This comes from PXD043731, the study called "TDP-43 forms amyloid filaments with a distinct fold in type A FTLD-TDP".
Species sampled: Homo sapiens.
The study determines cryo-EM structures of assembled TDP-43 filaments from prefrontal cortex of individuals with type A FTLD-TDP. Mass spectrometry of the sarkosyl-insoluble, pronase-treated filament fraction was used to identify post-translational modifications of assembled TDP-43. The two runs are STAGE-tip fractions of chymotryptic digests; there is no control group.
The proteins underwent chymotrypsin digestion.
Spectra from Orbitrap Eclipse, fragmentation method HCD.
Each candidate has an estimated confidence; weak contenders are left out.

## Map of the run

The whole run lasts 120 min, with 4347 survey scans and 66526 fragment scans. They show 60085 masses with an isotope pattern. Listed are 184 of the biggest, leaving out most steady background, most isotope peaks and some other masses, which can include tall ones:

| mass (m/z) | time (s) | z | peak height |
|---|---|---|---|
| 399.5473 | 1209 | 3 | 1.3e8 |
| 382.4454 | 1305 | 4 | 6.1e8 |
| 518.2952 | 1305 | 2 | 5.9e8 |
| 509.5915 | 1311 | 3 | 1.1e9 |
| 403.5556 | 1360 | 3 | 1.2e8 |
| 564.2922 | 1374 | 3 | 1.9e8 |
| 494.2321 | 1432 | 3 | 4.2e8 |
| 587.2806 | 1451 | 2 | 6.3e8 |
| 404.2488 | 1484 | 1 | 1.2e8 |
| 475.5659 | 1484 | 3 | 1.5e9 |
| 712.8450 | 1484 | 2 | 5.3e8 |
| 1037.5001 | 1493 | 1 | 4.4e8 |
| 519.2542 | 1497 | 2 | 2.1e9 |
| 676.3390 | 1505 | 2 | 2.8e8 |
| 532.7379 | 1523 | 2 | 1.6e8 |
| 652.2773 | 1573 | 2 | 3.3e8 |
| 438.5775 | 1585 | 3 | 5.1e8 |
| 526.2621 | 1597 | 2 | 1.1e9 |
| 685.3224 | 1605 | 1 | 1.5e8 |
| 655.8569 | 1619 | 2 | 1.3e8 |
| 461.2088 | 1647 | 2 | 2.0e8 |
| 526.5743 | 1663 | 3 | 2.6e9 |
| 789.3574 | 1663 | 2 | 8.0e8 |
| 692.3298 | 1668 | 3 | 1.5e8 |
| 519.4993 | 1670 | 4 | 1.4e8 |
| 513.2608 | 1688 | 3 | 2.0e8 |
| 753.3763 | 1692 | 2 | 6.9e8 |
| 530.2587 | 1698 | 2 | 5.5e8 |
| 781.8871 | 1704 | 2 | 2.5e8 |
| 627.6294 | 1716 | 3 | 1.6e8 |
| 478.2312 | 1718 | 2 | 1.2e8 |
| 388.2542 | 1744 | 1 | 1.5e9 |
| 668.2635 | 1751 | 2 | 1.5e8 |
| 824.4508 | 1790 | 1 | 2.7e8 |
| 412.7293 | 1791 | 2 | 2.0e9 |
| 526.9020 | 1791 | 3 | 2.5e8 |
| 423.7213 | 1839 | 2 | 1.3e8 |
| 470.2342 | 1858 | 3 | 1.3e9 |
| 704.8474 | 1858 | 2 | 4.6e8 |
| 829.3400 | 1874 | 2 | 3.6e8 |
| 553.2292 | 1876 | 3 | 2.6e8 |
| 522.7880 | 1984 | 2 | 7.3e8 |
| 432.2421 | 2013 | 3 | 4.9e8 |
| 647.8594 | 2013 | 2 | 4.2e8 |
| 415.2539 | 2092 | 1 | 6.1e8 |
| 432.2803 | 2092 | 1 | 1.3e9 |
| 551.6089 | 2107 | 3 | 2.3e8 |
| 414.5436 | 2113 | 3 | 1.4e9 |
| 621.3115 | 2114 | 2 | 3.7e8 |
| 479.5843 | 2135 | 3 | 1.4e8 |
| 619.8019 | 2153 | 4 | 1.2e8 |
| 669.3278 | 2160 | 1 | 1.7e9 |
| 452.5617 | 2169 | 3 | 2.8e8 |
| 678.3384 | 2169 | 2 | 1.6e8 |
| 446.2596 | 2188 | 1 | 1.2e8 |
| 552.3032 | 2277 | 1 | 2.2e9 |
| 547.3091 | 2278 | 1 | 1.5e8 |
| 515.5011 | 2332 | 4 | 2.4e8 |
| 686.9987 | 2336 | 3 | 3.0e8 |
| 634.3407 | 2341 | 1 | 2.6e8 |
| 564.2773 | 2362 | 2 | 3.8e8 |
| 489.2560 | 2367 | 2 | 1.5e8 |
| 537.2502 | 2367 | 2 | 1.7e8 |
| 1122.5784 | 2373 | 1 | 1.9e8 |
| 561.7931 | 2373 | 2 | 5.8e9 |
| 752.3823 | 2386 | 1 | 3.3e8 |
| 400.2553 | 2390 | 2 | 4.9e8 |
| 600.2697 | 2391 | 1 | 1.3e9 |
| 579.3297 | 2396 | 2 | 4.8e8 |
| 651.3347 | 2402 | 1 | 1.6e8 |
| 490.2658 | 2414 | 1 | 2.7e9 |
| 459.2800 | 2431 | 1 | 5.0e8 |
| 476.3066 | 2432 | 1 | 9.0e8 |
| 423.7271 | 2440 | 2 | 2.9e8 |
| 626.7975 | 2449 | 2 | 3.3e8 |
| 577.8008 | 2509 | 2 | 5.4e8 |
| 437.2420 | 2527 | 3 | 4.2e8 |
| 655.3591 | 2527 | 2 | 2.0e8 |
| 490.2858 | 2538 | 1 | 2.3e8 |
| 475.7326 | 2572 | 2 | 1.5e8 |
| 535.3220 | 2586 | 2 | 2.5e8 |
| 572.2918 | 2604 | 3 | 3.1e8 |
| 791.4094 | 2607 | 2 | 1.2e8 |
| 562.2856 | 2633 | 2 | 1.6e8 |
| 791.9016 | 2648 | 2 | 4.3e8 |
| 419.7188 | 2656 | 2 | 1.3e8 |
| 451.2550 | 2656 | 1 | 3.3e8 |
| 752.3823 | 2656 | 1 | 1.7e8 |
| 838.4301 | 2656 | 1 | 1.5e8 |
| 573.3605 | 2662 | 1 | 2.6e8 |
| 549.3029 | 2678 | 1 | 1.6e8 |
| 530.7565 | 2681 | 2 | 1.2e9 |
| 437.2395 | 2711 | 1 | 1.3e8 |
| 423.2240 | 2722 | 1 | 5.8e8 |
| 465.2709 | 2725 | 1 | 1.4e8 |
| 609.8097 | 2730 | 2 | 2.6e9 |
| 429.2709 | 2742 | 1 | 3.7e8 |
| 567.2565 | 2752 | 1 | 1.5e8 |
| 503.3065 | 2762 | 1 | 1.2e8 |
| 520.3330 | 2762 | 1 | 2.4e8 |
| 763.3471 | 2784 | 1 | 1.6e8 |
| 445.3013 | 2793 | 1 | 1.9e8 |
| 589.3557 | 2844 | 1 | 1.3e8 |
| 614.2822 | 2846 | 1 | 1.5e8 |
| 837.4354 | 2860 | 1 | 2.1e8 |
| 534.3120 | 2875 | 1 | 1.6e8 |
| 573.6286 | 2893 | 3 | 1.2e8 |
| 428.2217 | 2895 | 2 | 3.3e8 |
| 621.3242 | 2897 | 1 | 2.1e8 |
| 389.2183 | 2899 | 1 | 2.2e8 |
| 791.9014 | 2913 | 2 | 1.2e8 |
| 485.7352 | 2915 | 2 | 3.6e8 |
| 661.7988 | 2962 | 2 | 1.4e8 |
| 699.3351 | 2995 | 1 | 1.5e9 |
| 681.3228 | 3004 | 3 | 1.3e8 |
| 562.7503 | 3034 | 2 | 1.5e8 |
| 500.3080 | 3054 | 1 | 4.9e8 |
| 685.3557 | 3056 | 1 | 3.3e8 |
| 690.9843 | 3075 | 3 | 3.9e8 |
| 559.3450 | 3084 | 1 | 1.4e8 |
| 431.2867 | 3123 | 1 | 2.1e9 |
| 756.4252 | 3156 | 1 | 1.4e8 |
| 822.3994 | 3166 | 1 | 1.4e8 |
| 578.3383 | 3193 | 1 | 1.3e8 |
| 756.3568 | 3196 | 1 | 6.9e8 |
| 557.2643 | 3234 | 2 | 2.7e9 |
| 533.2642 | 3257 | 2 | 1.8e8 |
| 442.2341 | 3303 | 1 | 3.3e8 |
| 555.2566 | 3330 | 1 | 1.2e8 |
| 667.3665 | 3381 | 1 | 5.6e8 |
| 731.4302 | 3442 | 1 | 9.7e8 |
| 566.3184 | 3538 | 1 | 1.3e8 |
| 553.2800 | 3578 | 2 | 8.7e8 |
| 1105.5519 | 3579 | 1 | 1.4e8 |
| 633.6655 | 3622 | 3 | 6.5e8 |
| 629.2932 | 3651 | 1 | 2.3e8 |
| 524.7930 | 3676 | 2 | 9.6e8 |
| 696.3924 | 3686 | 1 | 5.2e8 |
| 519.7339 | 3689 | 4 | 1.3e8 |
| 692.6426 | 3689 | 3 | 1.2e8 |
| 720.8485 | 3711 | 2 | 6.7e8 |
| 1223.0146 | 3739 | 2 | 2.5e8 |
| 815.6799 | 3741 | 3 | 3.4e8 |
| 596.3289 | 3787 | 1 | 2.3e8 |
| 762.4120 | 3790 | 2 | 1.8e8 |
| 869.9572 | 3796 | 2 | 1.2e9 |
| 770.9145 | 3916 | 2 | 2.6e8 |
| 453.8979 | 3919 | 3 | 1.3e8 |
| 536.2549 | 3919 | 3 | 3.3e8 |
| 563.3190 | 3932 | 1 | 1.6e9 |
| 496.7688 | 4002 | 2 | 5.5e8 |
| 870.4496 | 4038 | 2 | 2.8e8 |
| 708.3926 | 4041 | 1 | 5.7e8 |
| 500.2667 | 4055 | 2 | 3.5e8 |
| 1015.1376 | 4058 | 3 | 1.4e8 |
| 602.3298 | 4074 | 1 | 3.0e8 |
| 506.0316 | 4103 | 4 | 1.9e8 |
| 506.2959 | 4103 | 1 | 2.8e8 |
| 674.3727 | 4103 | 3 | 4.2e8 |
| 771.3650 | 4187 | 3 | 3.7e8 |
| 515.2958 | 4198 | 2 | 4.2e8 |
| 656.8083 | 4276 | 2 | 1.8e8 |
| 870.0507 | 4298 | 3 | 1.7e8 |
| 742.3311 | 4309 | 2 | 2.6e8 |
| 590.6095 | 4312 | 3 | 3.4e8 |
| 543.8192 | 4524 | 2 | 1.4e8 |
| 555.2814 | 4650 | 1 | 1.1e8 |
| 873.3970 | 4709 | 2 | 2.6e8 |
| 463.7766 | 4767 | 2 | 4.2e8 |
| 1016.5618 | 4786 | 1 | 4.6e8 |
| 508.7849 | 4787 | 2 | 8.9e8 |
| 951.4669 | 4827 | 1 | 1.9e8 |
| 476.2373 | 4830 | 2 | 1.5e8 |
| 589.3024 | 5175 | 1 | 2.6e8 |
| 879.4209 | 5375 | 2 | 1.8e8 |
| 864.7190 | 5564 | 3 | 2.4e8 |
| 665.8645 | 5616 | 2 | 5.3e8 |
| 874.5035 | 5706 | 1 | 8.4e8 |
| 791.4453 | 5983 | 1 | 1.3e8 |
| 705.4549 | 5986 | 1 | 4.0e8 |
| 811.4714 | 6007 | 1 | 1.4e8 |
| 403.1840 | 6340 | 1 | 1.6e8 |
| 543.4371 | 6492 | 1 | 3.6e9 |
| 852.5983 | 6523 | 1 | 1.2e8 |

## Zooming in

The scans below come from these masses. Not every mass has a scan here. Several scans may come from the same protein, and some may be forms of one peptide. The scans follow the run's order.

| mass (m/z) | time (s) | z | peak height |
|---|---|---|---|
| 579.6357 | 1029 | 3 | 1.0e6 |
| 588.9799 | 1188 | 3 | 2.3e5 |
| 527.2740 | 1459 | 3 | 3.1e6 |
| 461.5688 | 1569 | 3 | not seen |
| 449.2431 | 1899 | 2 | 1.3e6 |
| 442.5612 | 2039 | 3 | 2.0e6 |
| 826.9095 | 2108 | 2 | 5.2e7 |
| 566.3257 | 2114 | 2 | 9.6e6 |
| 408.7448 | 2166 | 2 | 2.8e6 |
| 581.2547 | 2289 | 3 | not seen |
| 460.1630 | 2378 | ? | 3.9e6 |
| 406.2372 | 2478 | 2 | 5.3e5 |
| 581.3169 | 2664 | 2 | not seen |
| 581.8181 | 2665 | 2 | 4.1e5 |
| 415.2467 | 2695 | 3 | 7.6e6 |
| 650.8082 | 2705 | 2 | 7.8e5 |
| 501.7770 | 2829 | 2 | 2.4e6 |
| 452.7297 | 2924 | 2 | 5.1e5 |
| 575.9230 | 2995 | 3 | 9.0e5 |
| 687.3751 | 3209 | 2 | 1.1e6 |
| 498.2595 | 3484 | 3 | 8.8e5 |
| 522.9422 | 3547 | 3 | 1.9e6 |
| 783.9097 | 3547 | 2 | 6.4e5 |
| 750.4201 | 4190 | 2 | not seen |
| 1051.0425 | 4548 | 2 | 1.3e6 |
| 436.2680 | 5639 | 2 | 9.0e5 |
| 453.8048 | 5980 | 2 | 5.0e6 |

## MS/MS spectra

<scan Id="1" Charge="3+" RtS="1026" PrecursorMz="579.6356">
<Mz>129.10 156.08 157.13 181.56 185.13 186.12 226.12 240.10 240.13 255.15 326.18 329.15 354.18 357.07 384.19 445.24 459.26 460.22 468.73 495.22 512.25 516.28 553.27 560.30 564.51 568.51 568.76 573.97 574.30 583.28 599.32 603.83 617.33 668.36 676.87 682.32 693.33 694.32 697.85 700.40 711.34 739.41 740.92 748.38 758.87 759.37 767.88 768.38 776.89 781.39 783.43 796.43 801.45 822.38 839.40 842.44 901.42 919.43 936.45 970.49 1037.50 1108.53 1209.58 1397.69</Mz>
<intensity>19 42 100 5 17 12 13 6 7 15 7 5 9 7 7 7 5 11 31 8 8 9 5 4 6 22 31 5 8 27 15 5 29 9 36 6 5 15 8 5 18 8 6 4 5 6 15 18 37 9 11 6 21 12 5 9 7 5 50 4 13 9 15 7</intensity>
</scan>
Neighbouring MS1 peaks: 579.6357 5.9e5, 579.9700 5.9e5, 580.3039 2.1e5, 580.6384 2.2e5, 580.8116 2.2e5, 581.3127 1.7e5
Candidate: AIGTGKTATPQQAQEVH
Estimated probability: 99%
Lower-ranked matches: nothing close
Explained peaks: y1 = 156.08, a2 = 157.13, b2 = 185.13, internal GK = 186.12, internal PQ = 226.12, y2 = 255.15, internal AQE = 329.15, internal PQQ = 354.18, y3 = 384.19, y8-NH3^2 = 460.22, y8^2 = 468.73, y4-NH3 = 495.22, y4 = 512.25, internal PQQAQ = 553.27, p-NH3^3 = 573.97, p-NH3^3 M+1 = 574.30, y5 = 583.28, b14-H2O^2 = 668.36, internal PQQAQE = 682.32, y6-H2O = 693.33, y6-NH3 = 694.32, y13^2 = 697.85, b8 = 700.40, y6 = 711.34, y14^2 = 748.38, y15-H2O^2 = 767.88, y15-NH3^2 = 768.38, y15^2 = 776.89, b9-H2O = 783.43, b9 = 801.45, y7-NH3 = 822.38, y7 = 839.40, y8-NH3 = 919.43, y8 = 936.45, y9 = 1037.50, y10 = 1108.53, y11 = 1209.58

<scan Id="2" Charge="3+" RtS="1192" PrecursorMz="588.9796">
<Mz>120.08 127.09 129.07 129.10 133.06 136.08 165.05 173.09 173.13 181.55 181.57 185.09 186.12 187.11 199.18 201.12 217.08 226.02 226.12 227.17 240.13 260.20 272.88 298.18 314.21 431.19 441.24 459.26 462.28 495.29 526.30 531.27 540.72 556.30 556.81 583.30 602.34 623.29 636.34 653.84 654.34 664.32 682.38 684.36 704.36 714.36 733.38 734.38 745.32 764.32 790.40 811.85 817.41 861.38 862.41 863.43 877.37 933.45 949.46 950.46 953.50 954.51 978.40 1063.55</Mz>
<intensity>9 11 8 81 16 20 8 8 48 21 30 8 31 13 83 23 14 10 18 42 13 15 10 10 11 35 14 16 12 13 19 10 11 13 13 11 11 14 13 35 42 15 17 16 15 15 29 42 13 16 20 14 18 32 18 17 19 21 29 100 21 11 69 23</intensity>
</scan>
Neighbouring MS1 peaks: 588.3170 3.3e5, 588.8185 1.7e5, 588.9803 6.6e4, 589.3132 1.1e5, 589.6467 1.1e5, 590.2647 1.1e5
Candidate: GKTATPQQAQEVHEKL
Estimated probability: 99%
Lower-ranked matches: nothing close
Explained peaks: b2 = 186.12, y2 = 260.20, b5-H2O = 441.24, b5 = 459.26, y4 = 526.30, b6 = 556.30, p-NH3^3 = 583.30, y11^2 = 653.84, y11^2 M+1 = 654.34, b7 = 684.36, y12^2 = 704.36, y14^2 = 790.40, b15^2 = 817.41, y8 = 953.50, y9-H2O = 1063.55

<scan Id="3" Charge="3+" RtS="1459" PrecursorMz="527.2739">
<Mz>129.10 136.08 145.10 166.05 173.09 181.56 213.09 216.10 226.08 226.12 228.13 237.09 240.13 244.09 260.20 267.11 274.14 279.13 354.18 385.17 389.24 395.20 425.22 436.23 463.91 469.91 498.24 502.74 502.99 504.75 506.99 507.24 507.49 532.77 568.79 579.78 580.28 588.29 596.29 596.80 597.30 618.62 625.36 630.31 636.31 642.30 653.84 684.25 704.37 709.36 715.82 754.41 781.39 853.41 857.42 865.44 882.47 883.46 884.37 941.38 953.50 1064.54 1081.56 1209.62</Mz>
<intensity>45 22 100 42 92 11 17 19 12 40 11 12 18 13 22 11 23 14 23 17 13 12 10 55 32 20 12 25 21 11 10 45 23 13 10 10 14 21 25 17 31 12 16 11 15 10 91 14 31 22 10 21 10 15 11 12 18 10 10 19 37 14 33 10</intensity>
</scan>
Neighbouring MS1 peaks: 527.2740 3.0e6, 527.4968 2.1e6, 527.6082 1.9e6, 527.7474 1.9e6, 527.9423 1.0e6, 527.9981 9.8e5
Compared with scan 2, the neutral mass is about 185.12 Da lighter. Shared peaks include scan 2's y2, y8, y11^2 and y12^2. Shifted by that mass: that scan's b5 to 274.14 (b3 here).
Candidate: TATPQQAQEVHEKL
Estimated probability: 99%
Lower-ranked matches: nothing close
Explained peaks: a2 = 145.10, b2 = 173.09, internal PQ = 226.12, y2 = 260.20, internal HE = 267.11, b3 = 274.14, internal PQQ = 354.18, y3 = 389.24, internal HEK = 395.20, internal PQQA = 425.22, y11^3 = 436.23, y12^3 = 469.91, y9-NH3^2 = 532.77, b11^2 = 596.29, y10-NH3^2 = 596.80, y5 = 625.36, y11^2 = 653.84, y12^2 = 704.37, y6 = 754.41, y7-NH3 = 865.44, y7 = 882.47, y8 = 953.50, y9-NH3 = 1064.54, y9 = 1081.56, y10 = 1209.62

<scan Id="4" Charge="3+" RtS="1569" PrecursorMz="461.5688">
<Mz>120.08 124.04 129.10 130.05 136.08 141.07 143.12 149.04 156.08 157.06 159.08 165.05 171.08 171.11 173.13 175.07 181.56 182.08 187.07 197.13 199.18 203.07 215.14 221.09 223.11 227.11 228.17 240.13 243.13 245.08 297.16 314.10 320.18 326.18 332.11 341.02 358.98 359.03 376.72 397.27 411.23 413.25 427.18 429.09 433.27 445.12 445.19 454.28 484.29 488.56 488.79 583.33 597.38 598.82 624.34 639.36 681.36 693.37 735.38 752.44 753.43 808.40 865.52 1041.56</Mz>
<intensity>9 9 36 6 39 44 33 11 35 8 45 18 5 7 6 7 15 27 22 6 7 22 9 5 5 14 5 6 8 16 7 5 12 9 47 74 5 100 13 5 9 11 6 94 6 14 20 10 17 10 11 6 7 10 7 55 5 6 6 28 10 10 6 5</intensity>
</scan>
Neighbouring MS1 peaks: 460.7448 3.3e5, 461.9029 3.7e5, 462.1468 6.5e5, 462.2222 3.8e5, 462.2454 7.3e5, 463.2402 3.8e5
Candidate: GESDELIGQKVAH
Estimated probability: 99%
Lower-ranked matches: nothing close
Explained peaks: y1 = 156.08, a2 = 159.08, b2 = 187.07, y2 = 227.11, internal ESD-H2O = 314.10, y6^2 = 320.18, y3 = 326.18, internal ESD = 332.11, y7^2 = 376.72, internal GQKV = 413.25, y8^2 = 433.27, internal SDEL = 445.19, y4 = 454.28, y9-H2O^2 = 488.79, y11^2 = 598.82, y6 = 639.36, y7 = 752.44, y8 = 865.52

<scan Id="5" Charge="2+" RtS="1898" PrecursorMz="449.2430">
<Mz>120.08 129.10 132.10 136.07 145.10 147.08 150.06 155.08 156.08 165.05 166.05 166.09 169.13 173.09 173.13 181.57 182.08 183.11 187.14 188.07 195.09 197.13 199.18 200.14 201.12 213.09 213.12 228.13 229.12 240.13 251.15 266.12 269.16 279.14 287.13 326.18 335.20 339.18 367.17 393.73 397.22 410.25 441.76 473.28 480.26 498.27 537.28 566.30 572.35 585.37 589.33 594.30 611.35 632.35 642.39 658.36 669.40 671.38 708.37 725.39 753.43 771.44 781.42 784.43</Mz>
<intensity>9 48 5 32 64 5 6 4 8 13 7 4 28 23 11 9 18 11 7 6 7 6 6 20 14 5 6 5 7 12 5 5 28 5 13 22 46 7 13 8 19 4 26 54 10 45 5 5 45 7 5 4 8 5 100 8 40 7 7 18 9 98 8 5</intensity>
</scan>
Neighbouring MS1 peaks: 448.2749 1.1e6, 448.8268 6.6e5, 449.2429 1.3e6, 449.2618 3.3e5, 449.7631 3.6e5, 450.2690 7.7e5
Candidate: TANITAGHL
Estimated probability: 99%
Lower-ranked matches: nothing close
Explained peaks: y1 = 132.10, a2 = 145.10, b2-H2O = 155.08, b2 = 173.09, y2-H2O = 251.15, internal AGH = 266.12, y2 = 269.16, b3 = 287.13, y3 = 326.18, internal TAGH = 367.17, y4 = 397.22, y5-H2O = 480.26, y5 = 498.27, y6 = 611.35, y7-NH3 = 708.37, y7 = 725.39

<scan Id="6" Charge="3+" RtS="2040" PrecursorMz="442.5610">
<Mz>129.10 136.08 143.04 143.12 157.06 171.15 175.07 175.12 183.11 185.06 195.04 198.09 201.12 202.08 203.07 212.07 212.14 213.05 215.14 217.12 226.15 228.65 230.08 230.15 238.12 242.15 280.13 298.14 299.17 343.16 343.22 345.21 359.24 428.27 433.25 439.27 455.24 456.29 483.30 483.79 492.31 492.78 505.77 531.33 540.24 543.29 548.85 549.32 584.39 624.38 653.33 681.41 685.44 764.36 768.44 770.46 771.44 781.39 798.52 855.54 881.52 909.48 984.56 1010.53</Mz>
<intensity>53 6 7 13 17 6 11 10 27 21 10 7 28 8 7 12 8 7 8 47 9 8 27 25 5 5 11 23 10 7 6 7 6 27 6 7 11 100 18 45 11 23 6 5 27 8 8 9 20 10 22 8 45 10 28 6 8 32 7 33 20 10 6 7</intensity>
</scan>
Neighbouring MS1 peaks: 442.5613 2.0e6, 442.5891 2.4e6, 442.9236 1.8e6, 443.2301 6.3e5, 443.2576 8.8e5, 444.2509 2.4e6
Candidate: SDLTKQISRDY
Estimated probability: 99%
Lower-ranked matches: nothing close
Explained peaks: immonium Y = 136.08, a2 = 175.07, b2-H2O = 185.06, b2 = 203.07, b3-H2O = 298.14, y7^2 = 455.24, y8^2 = 505.77, y4 = 540.24, y5 = 653.33, y6-NH3 = 764.36, y6 = 781.39, y7 = 909.48, y8 = 1010.53

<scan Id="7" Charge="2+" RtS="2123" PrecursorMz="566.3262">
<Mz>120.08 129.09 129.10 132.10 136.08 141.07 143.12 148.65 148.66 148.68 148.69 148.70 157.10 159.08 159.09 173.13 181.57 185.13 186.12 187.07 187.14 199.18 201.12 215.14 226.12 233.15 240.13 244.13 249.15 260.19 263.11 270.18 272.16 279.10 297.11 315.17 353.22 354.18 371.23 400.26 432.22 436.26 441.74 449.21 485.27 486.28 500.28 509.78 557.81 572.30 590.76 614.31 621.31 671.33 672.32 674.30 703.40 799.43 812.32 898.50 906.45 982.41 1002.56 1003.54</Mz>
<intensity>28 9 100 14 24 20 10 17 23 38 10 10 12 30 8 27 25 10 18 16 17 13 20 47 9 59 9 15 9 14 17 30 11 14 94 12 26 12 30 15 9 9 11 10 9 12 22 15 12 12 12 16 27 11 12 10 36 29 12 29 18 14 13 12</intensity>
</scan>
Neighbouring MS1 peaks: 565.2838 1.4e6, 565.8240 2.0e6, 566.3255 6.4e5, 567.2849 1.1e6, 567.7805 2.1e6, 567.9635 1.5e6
Candidate: KDAIGEGKVTL via the M+1 peak
Estimated probability: 99%
Lower-ranked matches: nothing close
Explained peaks: y1 = 132.10, y2-H2O = 215.14, b2-H2O = 226.12, y2 = 233.15, b2 = 244.13, b3 = 315.17, b5 = 485.27, b10^2 = 500.28, b6 = 614.31, b7 = 671.33, y7 = 703.40, b8 = 799.43, b9 = 898.50, y10 = 1002.56

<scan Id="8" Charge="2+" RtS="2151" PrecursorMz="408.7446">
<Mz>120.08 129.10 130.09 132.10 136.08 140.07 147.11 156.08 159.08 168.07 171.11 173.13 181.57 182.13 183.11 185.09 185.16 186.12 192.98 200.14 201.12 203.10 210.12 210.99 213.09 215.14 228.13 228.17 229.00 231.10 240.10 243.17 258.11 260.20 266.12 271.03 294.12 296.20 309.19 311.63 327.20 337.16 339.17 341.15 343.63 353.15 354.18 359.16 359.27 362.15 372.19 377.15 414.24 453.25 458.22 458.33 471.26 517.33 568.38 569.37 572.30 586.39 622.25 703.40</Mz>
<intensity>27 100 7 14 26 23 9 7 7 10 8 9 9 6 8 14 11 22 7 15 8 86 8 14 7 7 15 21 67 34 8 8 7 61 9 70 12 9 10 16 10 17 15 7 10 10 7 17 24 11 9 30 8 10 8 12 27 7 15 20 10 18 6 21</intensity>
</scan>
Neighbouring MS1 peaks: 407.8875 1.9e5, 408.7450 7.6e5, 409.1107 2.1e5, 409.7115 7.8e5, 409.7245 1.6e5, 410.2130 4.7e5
Candidate: TEQVVKL
Estimated probability: 95%
Lower-ranked matches: nothing close
Explained peaks: y1 = 132.10, a2 = 203.10, b2-H2O = 213.09, b2 = 231.10, y2-NH3 = 243.17, y2 = 260.20, internal QVV = 327.20, b3-H2O = 341.15, b3 = 359.16, y3 = 359.27, b4 = 458.22, y4 = 458.33, y5-NH3 = 569.37, y5 = 586.39

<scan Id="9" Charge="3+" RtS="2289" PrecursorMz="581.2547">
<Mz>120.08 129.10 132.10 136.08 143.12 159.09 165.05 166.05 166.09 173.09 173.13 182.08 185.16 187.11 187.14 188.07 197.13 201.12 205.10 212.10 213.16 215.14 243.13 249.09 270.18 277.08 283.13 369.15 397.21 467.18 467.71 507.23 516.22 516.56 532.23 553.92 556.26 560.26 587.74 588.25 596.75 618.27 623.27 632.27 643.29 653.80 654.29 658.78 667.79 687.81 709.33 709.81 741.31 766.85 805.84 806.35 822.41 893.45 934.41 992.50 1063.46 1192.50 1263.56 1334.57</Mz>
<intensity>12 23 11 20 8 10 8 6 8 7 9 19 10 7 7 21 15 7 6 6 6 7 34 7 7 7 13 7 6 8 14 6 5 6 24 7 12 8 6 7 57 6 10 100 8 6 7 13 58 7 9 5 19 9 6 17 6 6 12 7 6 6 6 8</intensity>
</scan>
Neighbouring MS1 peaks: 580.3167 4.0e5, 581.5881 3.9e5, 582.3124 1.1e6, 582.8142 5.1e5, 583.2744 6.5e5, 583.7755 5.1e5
Candidate: FRDHSYQEEAAM[Oxidation]EL
Estimated probability: 99%
Lower-ranked matches: nothing close
Explained peaks: immonium F = 120.08, y1 = 132.10, immonium Y = 136.08, y2-H2O = 243.13, internal M[Oxidation]E-CO = 249.09, internal M[Oxidation]E = 277.08, b7^2 = 467.71, internal HSYQ = 516.22, b8^2 = 532.23, b4 = 556.26, b9-H2O^2 = 587.74, b9-NH3^2 = 588.25, b9^2 = 596.75, b10-H2O^2 = 623.27, b10^2 = 632.27, b5 = 643.29, b11-H2O^2 = 658.78, b11^2 = 667.79, b12^2 = 741.31, b13^2 = 805.84, b6 = 806.35, b7 = 934.41, b8 = 1063.46, b9 = 1192.50, b11 = 1334.57

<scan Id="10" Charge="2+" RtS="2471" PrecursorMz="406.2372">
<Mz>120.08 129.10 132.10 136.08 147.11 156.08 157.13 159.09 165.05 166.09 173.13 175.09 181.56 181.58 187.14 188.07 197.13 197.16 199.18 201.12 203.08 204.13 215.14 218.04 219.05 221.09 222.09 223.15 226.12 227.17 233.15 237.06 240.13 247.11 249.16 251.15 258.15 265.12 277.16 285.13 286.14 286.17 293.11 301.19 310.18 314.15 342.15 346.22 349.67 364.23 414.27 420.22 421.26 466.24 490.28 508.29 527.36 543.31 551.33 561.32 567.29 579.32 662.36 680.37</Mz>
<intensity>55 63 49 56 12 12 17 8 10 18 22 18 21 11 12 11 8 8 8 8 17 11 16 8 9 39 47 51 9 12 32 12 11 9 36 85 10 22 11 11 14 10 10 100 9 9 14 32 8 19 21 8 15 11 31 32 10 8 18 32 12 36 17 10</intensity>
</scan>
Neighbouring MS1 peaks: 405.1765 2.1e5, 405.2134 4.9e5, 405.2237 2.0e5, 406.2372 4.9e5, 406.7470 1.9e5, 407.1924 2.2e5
Candidate: HLIGSATL
Estimated probability: 98%
Lower-ranked matches: nothing close
Explained peaks: y1 = 132.10, y2-H2O = 215.14, a2 = 223.15, y2 = 233.15, internal IGS-H2O = 240.13, b2 = 251.15, internal IGS = 258.15, y3-H2O = 286.17, b3-H2O = 346.22, b3 = 364.23, b4 = 421.26, b5-H2O = 490.28, b5 = 508.29, y6-H2O = 543.31, a6 = 551.33, b6 = 579.32, b7-H2O = 662.36, b7 = 680.37

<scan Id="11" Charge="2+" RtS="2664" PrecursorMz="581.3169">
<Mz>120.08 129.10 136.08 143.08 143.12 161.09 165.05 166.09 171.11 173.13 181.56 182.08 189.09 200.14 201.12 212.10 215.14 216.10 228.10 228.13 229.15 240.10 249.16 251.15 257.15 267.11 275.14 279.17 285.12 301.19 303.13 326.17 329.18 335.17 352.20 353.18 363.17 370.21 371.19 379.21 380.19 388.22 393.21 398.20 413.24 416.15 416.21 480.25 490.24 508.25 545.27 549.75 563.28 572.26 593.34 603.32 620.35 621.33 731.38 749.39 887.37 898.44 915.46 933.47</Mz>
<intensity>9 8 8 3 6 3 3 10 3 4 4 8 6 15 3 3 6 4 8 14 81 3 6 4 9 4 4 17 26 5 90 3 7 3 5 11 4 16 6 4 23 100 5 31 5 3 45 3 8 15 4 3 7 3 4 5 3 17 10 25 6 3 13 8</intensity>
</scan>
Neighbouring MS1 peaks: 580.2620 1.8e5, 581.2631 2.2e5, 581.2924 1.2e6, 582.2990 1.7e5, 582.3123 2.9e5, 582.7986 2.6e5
Candidate: EIQHIQPSPL
Estimated probability: 99%
Lower-ranked matches: nothing close
Explained peaks: a2 = 215.14, y2 = 229.15, b3-H2O = 353.18, b3 = 371.19, internal IQH = 379.21, y4 = 413.24, a4 = 480.25, b4-H2O = 490.24, b4 = 508.25, a5 = 593.34, b5-H2O = 603.32, b5 = 621.33, b6-H2O = 731.38, b6 = 749.39, b8-H2O = 915.46, b8 = 933.47

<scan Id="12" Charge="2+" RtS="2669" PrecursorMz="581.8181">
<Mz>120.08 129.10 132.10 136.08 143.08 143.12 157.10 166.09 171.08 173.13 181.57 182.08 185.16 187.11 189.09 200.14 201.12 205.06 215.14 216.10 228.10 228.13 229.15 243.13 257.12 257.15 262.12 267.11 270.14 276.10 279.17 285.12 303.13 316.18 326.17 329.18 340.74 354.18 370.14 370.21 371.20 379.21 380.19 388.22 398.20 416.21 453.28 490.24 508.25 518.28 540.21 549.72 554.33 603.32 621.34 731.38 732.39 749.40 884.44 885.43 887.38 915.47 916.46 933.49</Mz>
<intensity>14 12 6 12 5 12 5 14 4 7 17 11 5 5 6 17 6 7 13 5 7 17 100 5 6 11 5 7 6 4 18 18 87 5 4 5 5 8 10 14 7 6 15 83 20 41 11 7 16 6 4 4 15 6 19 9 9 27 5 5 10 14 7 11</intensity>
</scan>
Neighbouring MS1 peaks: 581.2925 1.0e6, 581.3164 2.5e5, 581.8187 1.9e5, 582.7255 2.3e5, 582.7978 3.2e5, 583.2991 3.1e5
Candidate: EIQHIQPSPL via the M+1 peak
Estimated probability: 99%
Lower-ranked matches: nothing close
Explained peaks: y1 = 132.10, a2 = 215.14, y2 = 229.15, b2 = 243.13, y3 = 316.18, b3 = 371.20, internal IQH = 379.21, b4-H2O = 490.24, b4 = 508.25, b5-H2O = 603.32, b5 = 621.34, b6-H2O = 731.38, b6-H2O M+1 = 732.39, b6 = 749.40, b8-H2O = 915.47, b8-NH3 = 916.46, b8 = 933.49

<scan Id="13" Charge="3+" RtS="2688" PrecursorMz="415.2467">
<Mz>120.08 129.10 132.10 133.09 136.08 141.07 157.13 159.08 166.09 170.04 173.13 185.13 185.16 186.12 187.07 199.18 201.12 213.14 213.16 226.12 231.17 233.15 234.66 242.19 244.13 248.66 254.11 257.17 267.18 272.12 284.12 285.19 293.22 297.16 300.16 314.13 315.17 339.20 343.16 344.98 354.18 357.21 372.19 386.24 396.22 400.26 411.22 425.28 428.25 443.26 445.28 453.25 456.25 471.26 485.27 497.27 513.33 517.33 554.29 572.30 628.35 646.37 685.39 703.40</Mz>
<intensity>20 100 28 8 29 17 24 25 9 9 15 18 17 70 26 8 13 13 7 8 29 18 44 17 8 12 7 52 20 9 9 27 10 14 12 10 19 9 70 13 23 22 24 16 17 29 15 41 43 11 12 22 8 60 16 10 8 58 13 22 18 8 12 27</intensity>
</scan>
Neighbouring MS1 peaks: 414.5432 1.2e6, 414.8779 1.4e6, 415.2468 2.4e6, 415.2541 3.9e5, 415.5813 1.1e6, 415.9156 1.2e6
Candidate: LKDAIGEGKVTL
Estimated probability: 99%
Lower-ranked matches: nothing close
Explained peaks: y1 = 132.10, y2 = 233.15, b2 = 242.19, b3-H2O = 339.20, b3 = 357.21, a4 = 400.26, b4-NH3 = 411.22, b4 = 428.25, y5 = 517.33, y6 = 646.37, y7-H2O = 685.39, y7 = 703.40

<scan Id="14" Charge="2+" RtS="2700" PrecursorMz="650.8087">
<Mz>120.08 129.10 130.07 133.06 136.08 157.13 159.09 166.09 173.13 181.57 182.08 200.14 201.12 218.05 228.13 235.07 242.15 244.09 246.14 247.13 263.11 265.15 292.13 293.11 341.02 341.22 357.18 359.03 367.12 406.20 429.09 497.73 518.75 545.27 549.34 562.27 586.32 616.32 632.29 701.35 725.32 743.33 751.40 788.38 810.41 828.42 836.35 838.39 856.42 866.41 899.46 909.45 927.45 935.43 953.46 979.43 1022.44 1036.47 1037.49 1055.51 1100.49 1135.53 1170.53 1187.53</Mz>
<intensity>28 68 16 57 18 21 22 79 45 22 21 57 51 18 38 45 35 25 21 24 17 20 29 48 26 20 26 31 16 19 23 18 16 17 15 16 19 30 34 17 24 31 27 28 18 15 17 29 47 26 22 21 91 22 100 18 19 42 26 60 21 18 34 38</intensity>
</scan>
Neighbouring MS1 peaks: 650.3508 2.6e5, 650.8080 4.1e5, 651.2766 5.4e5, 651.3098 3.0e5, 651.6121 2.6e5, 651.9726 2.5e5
Candidate: ISM[Oxidation]SDSDKVGVF
Estimated probability: 99%
Lower-ranked matches: nothing close
Explained peaks: immonium F = 120.08, y1 = 166.09, a2 = 173.13, b2 = 201.12, y2 = 265.15, y5 = 549.34, y7 = 751.40, y8 = 866.41, y9 = 953.46, b9 = 979.43, b10 = 1036.47, y10 = 1100.49, b11 = 1135.53, y11 = 1187.53

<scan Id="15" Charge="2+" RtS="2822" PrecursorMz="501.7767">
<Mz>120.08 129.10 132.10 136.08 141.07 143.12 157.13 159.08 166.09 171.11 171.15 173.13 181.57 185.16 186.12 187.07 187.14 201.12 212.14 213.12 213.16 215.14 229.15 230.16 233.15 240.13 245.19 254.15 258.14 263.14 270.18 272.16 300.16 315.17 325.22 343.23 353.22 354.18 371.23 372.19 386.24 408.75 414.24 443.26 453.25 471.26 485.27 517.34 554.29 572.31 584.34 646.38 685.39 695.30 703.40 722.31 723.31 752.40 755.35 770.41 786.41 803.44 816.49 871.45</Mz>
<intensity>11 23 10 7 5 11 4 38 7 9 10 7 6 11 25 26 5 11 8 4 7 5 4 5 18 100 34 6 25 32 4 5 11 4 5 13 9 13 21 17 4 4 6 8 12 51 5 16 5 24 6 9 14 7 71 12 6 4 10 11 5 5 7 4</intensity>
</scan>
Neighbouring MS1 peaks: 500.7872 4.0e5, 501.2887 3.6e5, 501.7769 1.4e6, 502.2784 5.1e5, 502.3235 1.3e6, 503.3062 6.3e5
Relative to scan 13, the neutral mass is about 241.18 Da lighter. The peaks in common include scan 13's y1, y2, y5, y6 and y7. Shifted by that mass: scan 13's b4 to 187.07 (b2 here).
Candidate: DAIGEGKVTL
Estimated probability: 99%
Lower-ranked matches: nothing close
Explained peaks: y1 = 132.10, a2 = 159.08, b2 = 187.07, y2-H2O = 215.14, y2 = 233.15, a3 = 272.16, b3 = 300.16, internal EGK = 315.17, internal GEGK = 372.19, internal GKVT = 386.24, y8^2 = 408.75, internal EGKV = 414.24, y5 = 517.34, y6 = 646.38, y7-H2O = 685.39, y7 = 703.40, b8-H2O = 752.40, b8 = 770.41, y8 = 816.49, b9 = 871.45

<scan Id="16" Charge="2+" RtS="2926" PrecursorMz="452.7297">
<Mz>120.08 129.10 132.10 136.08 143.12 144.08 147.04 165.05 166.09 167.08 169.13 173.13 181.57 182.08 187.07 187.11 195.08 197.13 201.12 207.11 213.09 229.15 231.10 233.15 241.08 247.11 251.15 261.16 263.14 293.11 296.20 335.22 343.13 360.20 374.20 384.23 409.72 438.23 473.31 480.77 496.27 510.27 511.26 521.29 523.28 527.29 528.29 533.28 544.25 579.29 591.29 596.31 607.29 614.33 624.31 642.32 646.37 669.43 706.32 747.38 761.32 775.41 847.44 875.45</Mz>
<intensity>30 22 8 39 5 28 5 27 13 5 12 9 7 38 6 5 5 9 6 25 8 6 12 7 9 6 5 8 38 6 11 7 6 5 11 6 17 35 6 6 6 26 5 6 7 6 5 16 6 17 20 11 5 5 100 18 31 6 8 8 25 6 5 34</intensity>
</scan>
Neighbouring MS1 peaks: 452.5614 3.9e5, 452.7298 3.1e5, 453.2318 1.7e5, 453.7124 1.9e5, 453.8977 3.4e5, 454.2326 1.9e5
Candidate: EELRNPF
Estimated probability: 99%
Lower-ranked matches: nothing close
Explained peaks: immonium F = 120.08, y1 = 166.09, a2 = 231.10, b2-H2O = 241.08, y2 = 263.14, internal LRN = 384.23, b4-H2O = 510.27, b4 = 528.29, y4 = 533.28, a5 = 614.33, b5-H2O = 624.31, b5 = 642.32, y5 = 646.37, y6 = 775.41

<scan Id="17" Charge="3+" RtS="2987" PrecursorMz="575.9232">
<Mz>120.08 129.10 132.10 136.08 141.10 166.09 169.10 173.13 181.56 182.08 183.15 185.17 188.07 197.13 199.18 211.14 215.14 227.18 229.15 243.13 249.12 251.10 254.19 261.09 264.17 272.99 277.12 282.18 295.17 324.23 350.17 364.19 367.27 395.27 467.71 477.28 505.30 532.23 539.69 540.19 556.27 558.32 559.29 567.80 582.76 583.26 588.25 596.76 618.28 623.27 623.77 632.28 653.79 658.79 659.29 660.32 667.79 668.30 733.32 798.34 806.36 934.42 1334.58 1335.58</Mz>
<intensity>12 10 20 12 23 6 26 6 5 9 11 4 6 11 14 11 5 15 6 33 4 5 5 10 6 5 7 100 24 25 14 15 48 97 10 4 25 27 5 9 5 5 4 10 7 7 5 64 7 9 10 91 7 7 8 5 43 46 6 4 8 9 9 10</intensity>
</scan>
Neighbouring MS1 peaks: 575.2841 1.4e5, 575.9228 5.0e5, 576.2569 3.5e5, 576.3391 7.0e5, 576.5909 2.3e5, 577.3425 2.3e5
Relative to scan 9, the neutral mass is about 15.99 Da lighter. Recurring here: scan 9's b7, b7^2, b8^2, b9^2, b10^2, b11, b11^2 and y1. Moved by the same mass, divided by the ion's charge: scan 9's b12^2 to 733.32.
Candidate: FRDHSYQEEAAMEL
Estimated probability: 99%
Lower-ranked matches: nothing close
Explained peaks: immonium F = 120.08, y1 = 132.10, immonium Y = 136.08, y2-H2O = 243.13, b7^2 = 467.71, b8^2 = 532.23, b4 = 556.27, b9-NH3^2 = 588.25, b9^2 = 596.76, b10-H2O^2 = 623.27, b10-NH3^2 = 623.77, b10^2 = 632.28, b11-H2O^2 = 658.79, b11-H2O^2 M+1 = 659.29, b11^2 = 667.79, b11^2 M+1 = 668.30, b12^2 = 733.32, b6 = 806.36, b7 = 934.42, b11 = 1334.58, b11 M+1 = 1335.58

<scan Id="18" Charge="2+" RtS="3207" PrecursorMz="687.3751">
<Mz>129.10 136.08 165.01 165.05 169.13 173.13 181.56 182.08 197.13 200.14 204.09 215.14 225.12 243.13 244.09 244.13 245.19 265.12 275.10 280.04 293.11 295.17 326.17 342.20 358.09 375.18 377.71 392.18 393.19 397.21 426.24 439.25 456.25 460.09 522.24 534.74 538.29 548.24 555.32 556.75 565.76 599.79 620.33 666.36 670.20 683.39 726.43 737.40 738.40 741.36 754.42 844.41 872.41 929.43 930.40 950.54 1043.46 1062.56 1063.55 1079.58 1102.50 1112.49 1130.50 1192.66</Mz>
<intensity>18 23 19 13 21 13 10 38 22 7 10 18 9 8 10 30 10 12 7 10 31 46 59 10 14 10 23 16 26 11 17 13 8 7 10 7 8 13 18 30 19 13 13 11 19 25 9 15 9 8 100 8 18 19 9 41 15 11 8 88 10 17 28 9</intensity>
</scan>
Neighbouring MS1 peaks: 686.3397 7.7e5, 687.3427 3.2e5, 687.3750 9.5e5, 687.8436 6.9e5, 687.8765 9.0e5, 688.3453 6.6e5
Candidate: KAQQVQAPVELY
Estimated probability: 99%
Lower-ranked matches: nothing close
Explained peaks: immonium Y = 136.08, internal PV-CO = 169.13, y1 = 182.08, internal PV = 197.13, b2 = 200.14, internal EL-CO = 215.14, internal EL-H2O = 225.12, internal EL = 243.13, y2 = 295.17, internal PVE = 326.17, b6^2 = 342.20, b7^2 = 377.71, internal APVE = 397.21, b8^2 = 426.24, b4 = 456.25, b5 = 555.32, y5 = 620.33, b6-NH3 = 666.36, b6 = 683.39, a7 = 726.43, b7 = 754.42, b9 = 950.54, b10-NH3 = 1062.56, b10 = 1079.58, b11 = 1192.66

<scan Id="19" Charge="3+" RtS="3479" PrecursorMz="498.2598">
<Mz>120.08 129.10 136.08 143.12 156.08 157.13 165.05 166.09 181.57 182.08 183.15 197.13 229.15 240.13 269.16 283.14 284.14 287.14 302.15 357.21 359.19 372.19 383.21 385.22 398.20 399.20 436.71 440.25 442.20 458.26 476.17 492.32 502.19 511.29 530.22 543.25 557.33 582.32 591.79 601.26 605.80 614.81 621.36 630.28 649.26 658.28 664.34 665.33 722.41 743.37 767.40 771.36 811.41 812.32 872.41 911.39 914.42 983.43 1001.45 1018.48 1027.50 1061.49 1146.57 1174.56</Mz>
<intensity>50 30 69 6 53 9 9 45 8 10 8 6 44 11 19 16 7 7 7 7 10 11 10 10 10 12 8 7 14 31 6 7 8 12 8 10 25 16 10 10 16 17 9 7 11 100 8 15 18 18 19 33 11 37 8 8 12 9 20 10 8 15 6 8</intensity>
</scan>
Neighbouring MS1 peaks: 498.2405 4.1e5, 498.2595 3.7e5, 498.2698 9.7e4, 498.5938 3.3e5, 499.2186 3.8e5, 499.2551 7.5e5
Candidate: DEREAGITEKVVF
Estimated probability: 99%
Lower-ranked matches: nothing close
Explained peaks: immonium F = 120.08, y1 = 166.09, internal EKV = 357.21, internal TEK = 359.19, b8^2 = 436.71, internal TEKV = 458.26, y4 = 492.32, b4 = 530.22, b5 = 601.26, b11-H2O^2 = 605.80, b11^2 = 614.81, y5 = 621.36, a6 = 630.28, b6 = 658.28, b12^2 = 664.34, y6 = 722.41, a7 = 743.37, b7 = 771.36, b8 = 872.41, b9 = 1001.45

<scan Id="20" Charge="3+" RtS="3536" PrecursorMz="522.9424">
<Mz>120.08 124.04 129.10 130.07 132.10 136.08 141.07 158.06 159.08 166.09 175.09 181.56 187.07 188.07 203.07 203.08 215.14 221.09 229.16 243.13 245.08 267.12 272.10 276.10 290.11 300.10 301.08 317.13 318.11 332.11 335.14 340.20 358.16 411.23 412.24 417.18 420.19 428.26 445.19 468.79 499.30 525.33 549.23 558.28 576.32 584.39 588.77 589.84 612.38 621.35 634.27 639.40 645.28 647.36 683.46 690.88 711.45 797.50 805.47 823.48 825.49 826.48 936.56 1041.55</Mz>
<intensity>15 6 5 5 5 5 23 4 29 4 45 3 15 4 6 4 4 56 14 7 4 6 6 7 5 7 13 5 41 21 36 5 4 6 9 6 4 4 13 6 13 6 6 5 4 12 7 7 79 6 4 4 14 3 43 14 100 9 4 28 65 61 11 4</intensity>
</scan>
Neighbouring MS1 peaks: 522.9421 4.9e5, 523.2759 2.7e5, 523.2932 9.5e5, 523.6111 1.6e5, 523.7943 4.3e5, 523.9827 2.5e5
Compared with scan 4, this peptide measures about 184.12 Da heavier. Recurring here: scan 4's b2. Moved by the same mass, divided by the ion's charge: that scan's y1 to 340.20 (y3 here), y2 to 411.23 (y4 here), y6 to 823.48 (y8 here), y6^2 to 412.24 (y8^2 here), y7 to 936.56 (y9 here).
Candidate: GESDELIGQKVAHAL
Estimated probability: 90%
Lower-ranked matches: nothing close
Explained peaks: y1 = 132.10, a2 = 159.08, b2 = 187.07, y3 = 340.20, y4 = 411.23, y8^2 = 412.24, y9^2 = 468.79, y10^2 = 525.33, y12^2 = 647.36, y13^2 = 690.88, y8 = 823.48, y9 = 936.56

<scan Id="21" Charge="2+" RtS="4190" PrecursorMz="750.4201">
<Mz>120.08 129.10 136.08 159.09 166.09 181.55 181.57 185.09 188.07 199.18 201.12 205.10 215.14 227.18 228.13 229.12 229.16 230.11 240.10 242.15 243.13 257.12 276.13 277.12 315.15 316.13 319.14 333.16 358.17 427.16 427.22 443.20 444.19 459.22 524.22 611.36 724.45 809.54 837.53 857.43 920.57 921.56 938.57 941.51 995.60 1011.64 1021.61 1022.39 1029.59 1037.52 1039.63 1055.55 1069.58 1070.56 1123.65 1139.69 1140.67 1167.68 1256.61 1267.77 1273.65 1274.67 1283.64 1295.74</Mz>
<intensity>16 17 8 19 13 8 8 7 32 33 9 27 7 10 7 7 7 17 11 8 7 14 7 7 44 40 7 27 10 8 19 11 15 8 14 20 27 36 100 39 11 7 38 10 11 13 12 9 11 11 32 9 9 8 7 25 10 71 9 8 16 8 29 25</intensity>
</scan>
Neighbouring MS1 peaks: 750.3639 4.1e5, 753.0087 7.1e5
Candidate: LINNRLITTQQW
Estimated probability: 99%
Lower-ranked matches: nothing close
Explained peaks: immonium W = 159.09, a2 = 199.18, y1 = 205.10, internal IT = 215.14, b2 = 227.18, internal IN = 228.13, internal TQ = 230.11, internal QQ = 257.12, y2-H2O = 315.15, y2-NH3 = 316.13, y2 = 333.16, internal TQQ = 358.17, y3-H2O = 443.20, y3-NH3 = 444.19, internal TTQQ = 459.22, b5 = 611.36, b6 = 724.45, a7 = 809.54, b7 = 837.53, b8-H2O = 920.57, b8-NH3 = 921.56, b8 = 938.57, a9 = 1011.64, b9-H2O = 1021.61, b9 = 1039.63, a10 = 1139.69, b10 = 1167.68, y10 = 1273.65, b11 = 1295.74

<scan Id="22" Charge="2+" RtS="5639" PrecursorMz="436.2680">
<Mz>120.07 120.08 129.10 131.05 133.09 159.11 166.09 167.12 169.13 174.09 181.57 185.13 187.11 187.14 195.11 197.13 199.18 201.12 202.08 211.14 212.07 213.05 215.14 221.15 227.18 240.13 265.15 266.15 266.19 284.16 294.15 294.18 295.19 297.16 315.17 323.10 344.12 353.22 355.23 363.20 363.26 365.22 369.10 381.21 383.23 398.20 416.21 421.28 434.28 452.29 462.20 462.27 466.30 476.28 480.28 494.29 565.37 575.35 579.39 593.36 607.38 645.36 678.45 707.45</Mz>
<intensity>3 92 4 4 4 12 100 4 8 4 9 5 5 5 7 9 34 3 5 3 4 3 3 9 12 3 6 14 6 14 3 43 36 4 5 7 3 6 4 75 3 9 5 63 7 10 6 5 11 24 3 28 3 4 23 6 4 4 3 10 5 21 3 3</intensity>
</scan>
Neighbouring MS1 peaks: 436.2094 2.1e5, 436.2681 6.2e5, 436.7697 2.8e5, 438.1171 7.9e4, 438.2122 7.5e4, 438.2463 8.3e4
Candidate: ILPPVSVF
Estimated probability: 70%
Lower-ranked matches: LPATPLLF 5%
Different peptides fit this precursor.
Explained peaks for the leading candidate: immonium F = 120.08, y1 = 166.09, a2 = 199.18, b2 = 227.18, y2 = 265.15, internal PVS-H2O = 266.15, internal PVS = 284.16, internal PPV = 294.18, internal PPVS = 381.21, internal PVSV = 383.23, b4 = 421.28, internal PPVSV = 480.28, a6 = 579.39, b6 = 607.38, y6 = 645.36

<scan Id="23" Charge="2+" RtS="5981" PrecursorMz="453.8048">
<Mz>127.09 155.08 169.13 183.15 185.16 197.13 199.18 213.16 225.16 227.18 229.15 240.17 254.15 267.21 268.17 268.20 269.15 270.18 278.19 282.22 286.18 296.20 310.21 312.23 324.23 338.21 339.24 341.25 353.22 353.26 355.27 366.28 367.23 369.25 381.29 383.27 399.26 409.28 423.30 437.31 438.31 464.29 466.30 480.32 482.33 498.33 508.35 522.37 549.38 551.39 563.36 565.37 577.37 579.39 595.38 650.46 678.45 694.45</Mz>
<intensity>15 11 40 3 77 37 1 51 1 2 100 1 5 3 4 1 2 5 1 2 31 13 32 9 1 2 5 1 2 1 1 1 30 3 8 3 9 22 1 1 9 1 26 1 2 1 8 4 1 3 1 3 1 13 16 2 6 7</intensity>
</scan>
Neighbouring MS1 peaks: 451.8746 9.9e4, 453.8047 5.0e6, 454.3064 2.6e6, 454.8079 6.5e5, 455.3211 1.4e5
Candidate: VIVPVLGPL
Estimated probability: 99%
Lower-ranked matches: nothing close
Explained peaks: internal GP-CO = 127.09, internal GP = 155.08, internal VP-CO = 169.13, a2 = 185.16, internal VP = 197.13, b2 = 213.16, y2 = 229.15, y3-H2O = 268.17, internal VLG = 270.18, y3 = 286.18, internal VPV = 296.20, internal IVP = 310.21, b3 = 312.23, internal PVLG = 367.23, a4 = 381.29, y4 = 399.26, b4 = 409.28, internal PVLGP = 464.29, y5 = 498.33, b5 = 508.35, y6 = 595.38, a7 = 650.46, b7 = 678.45, y7 = 694.45

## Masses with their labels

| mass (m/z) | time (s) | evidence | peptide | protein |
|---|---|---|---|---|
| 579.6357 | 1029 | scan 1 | AIGTGKTATPQQAQEVH | TPI1 |
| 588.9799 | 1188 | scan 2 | GKTATPQQAQEVHEKL | TPI1 |
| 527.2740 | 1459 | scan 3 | TATPQQAQEVHEKL | TPI1 |
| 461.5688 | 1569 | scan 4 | GESDELIGQKVAH | TPI1 |
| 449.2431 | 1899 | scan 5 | TANITAGHL | MT-ATP6 |
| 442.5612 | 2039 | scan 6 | SDLTKQISRDY | PRDX3 |
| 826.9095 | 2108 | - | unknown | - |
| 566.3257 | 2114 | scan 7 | KDAIGEGKVTL via the M+1 peak | MOG |
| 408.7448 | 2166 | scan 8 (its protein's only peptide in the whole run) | TEQVVKL | IPO5 (or a close relative) (rests on one peptide) |
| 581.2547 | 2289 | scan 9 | FRDHSYQEEAAM[Oxidation]EL | MOG |
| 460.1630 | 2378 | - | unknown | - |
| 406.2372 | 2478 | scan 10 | HLIGSATL | MT-ATP6 |
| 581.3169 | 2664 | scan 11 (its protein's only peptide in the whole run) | EIQHIQPSPL | RNASE6 (rests on one peptide) |
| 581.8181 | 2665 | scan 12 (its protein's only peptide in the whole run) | EIQHIQPSPL via the M+1 peak | RNASE6 (rests on one peptide) |
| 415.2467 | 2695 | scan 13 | LKDAIGEGKVTL | MOG |
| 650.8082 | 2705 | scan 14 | ISM[Oxidation]SDSDKVGVF | PADI2 |
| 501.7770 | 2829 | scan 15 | DAIGEGKVTL | MOG |
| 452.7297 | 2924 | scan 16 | EELRNPF | MOG |
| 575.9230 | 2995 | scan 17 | FRDHSYQEEAAMEL | MOG |
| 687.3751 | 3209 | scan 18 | KAQQVQAPVELY | PADI2 (or a close relative) |
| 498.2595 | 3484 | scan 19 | DEREAGITEKVVF | TPI1 |
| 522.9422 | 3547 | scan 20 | GESDELIGQKVAHAL | TPI1 |
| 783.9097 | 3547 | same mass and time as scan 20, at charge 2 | GESDELIGQKVAHAL | TPI1 |
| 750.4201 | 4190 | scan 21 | LINNRLITTQQW | MT-ATP6 |
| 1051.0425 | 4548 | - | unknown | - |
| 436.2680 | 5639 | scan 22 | ILPPVSVF (uncertain) | PADI2, if the peptide is right |
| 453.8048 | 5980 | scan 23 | VIVPVLGPL | MOG |

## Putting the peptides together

- Scans 1, 2, 3, 4, 19 and 20: 6 peptides of Triosephosphate isomerase (TPI1, P60174). These scans cover residues 104-118, 133-145 and 170-189 of its 249 residues.
- Scans 5, 10 and 21: 3 peptides of ATP synthase F(0) complex subunit a (MT-ATP6, P00846). These scans cover residues 37-48, 161-169 and 172-179 of its 226 residues.
- Scans 7, 9, 13, 15, 16, 17 and 23: 6 peptides of Myelin-oligodendrocyte glycoprotein (MOG, Q16653). These scans cover residues 101-112, 129-142, 213-221 and 241-247 of its 247 residues.
- Scans 14 and 18: 2 peptides of Protein-arginine deiminase type-2 (PADI2, Q9Y2J8). These scans cover residues 204-215 and 452-463 of its 665 residues. 1 of the peptides could also come from a close relative. Scan 22 may belong here too.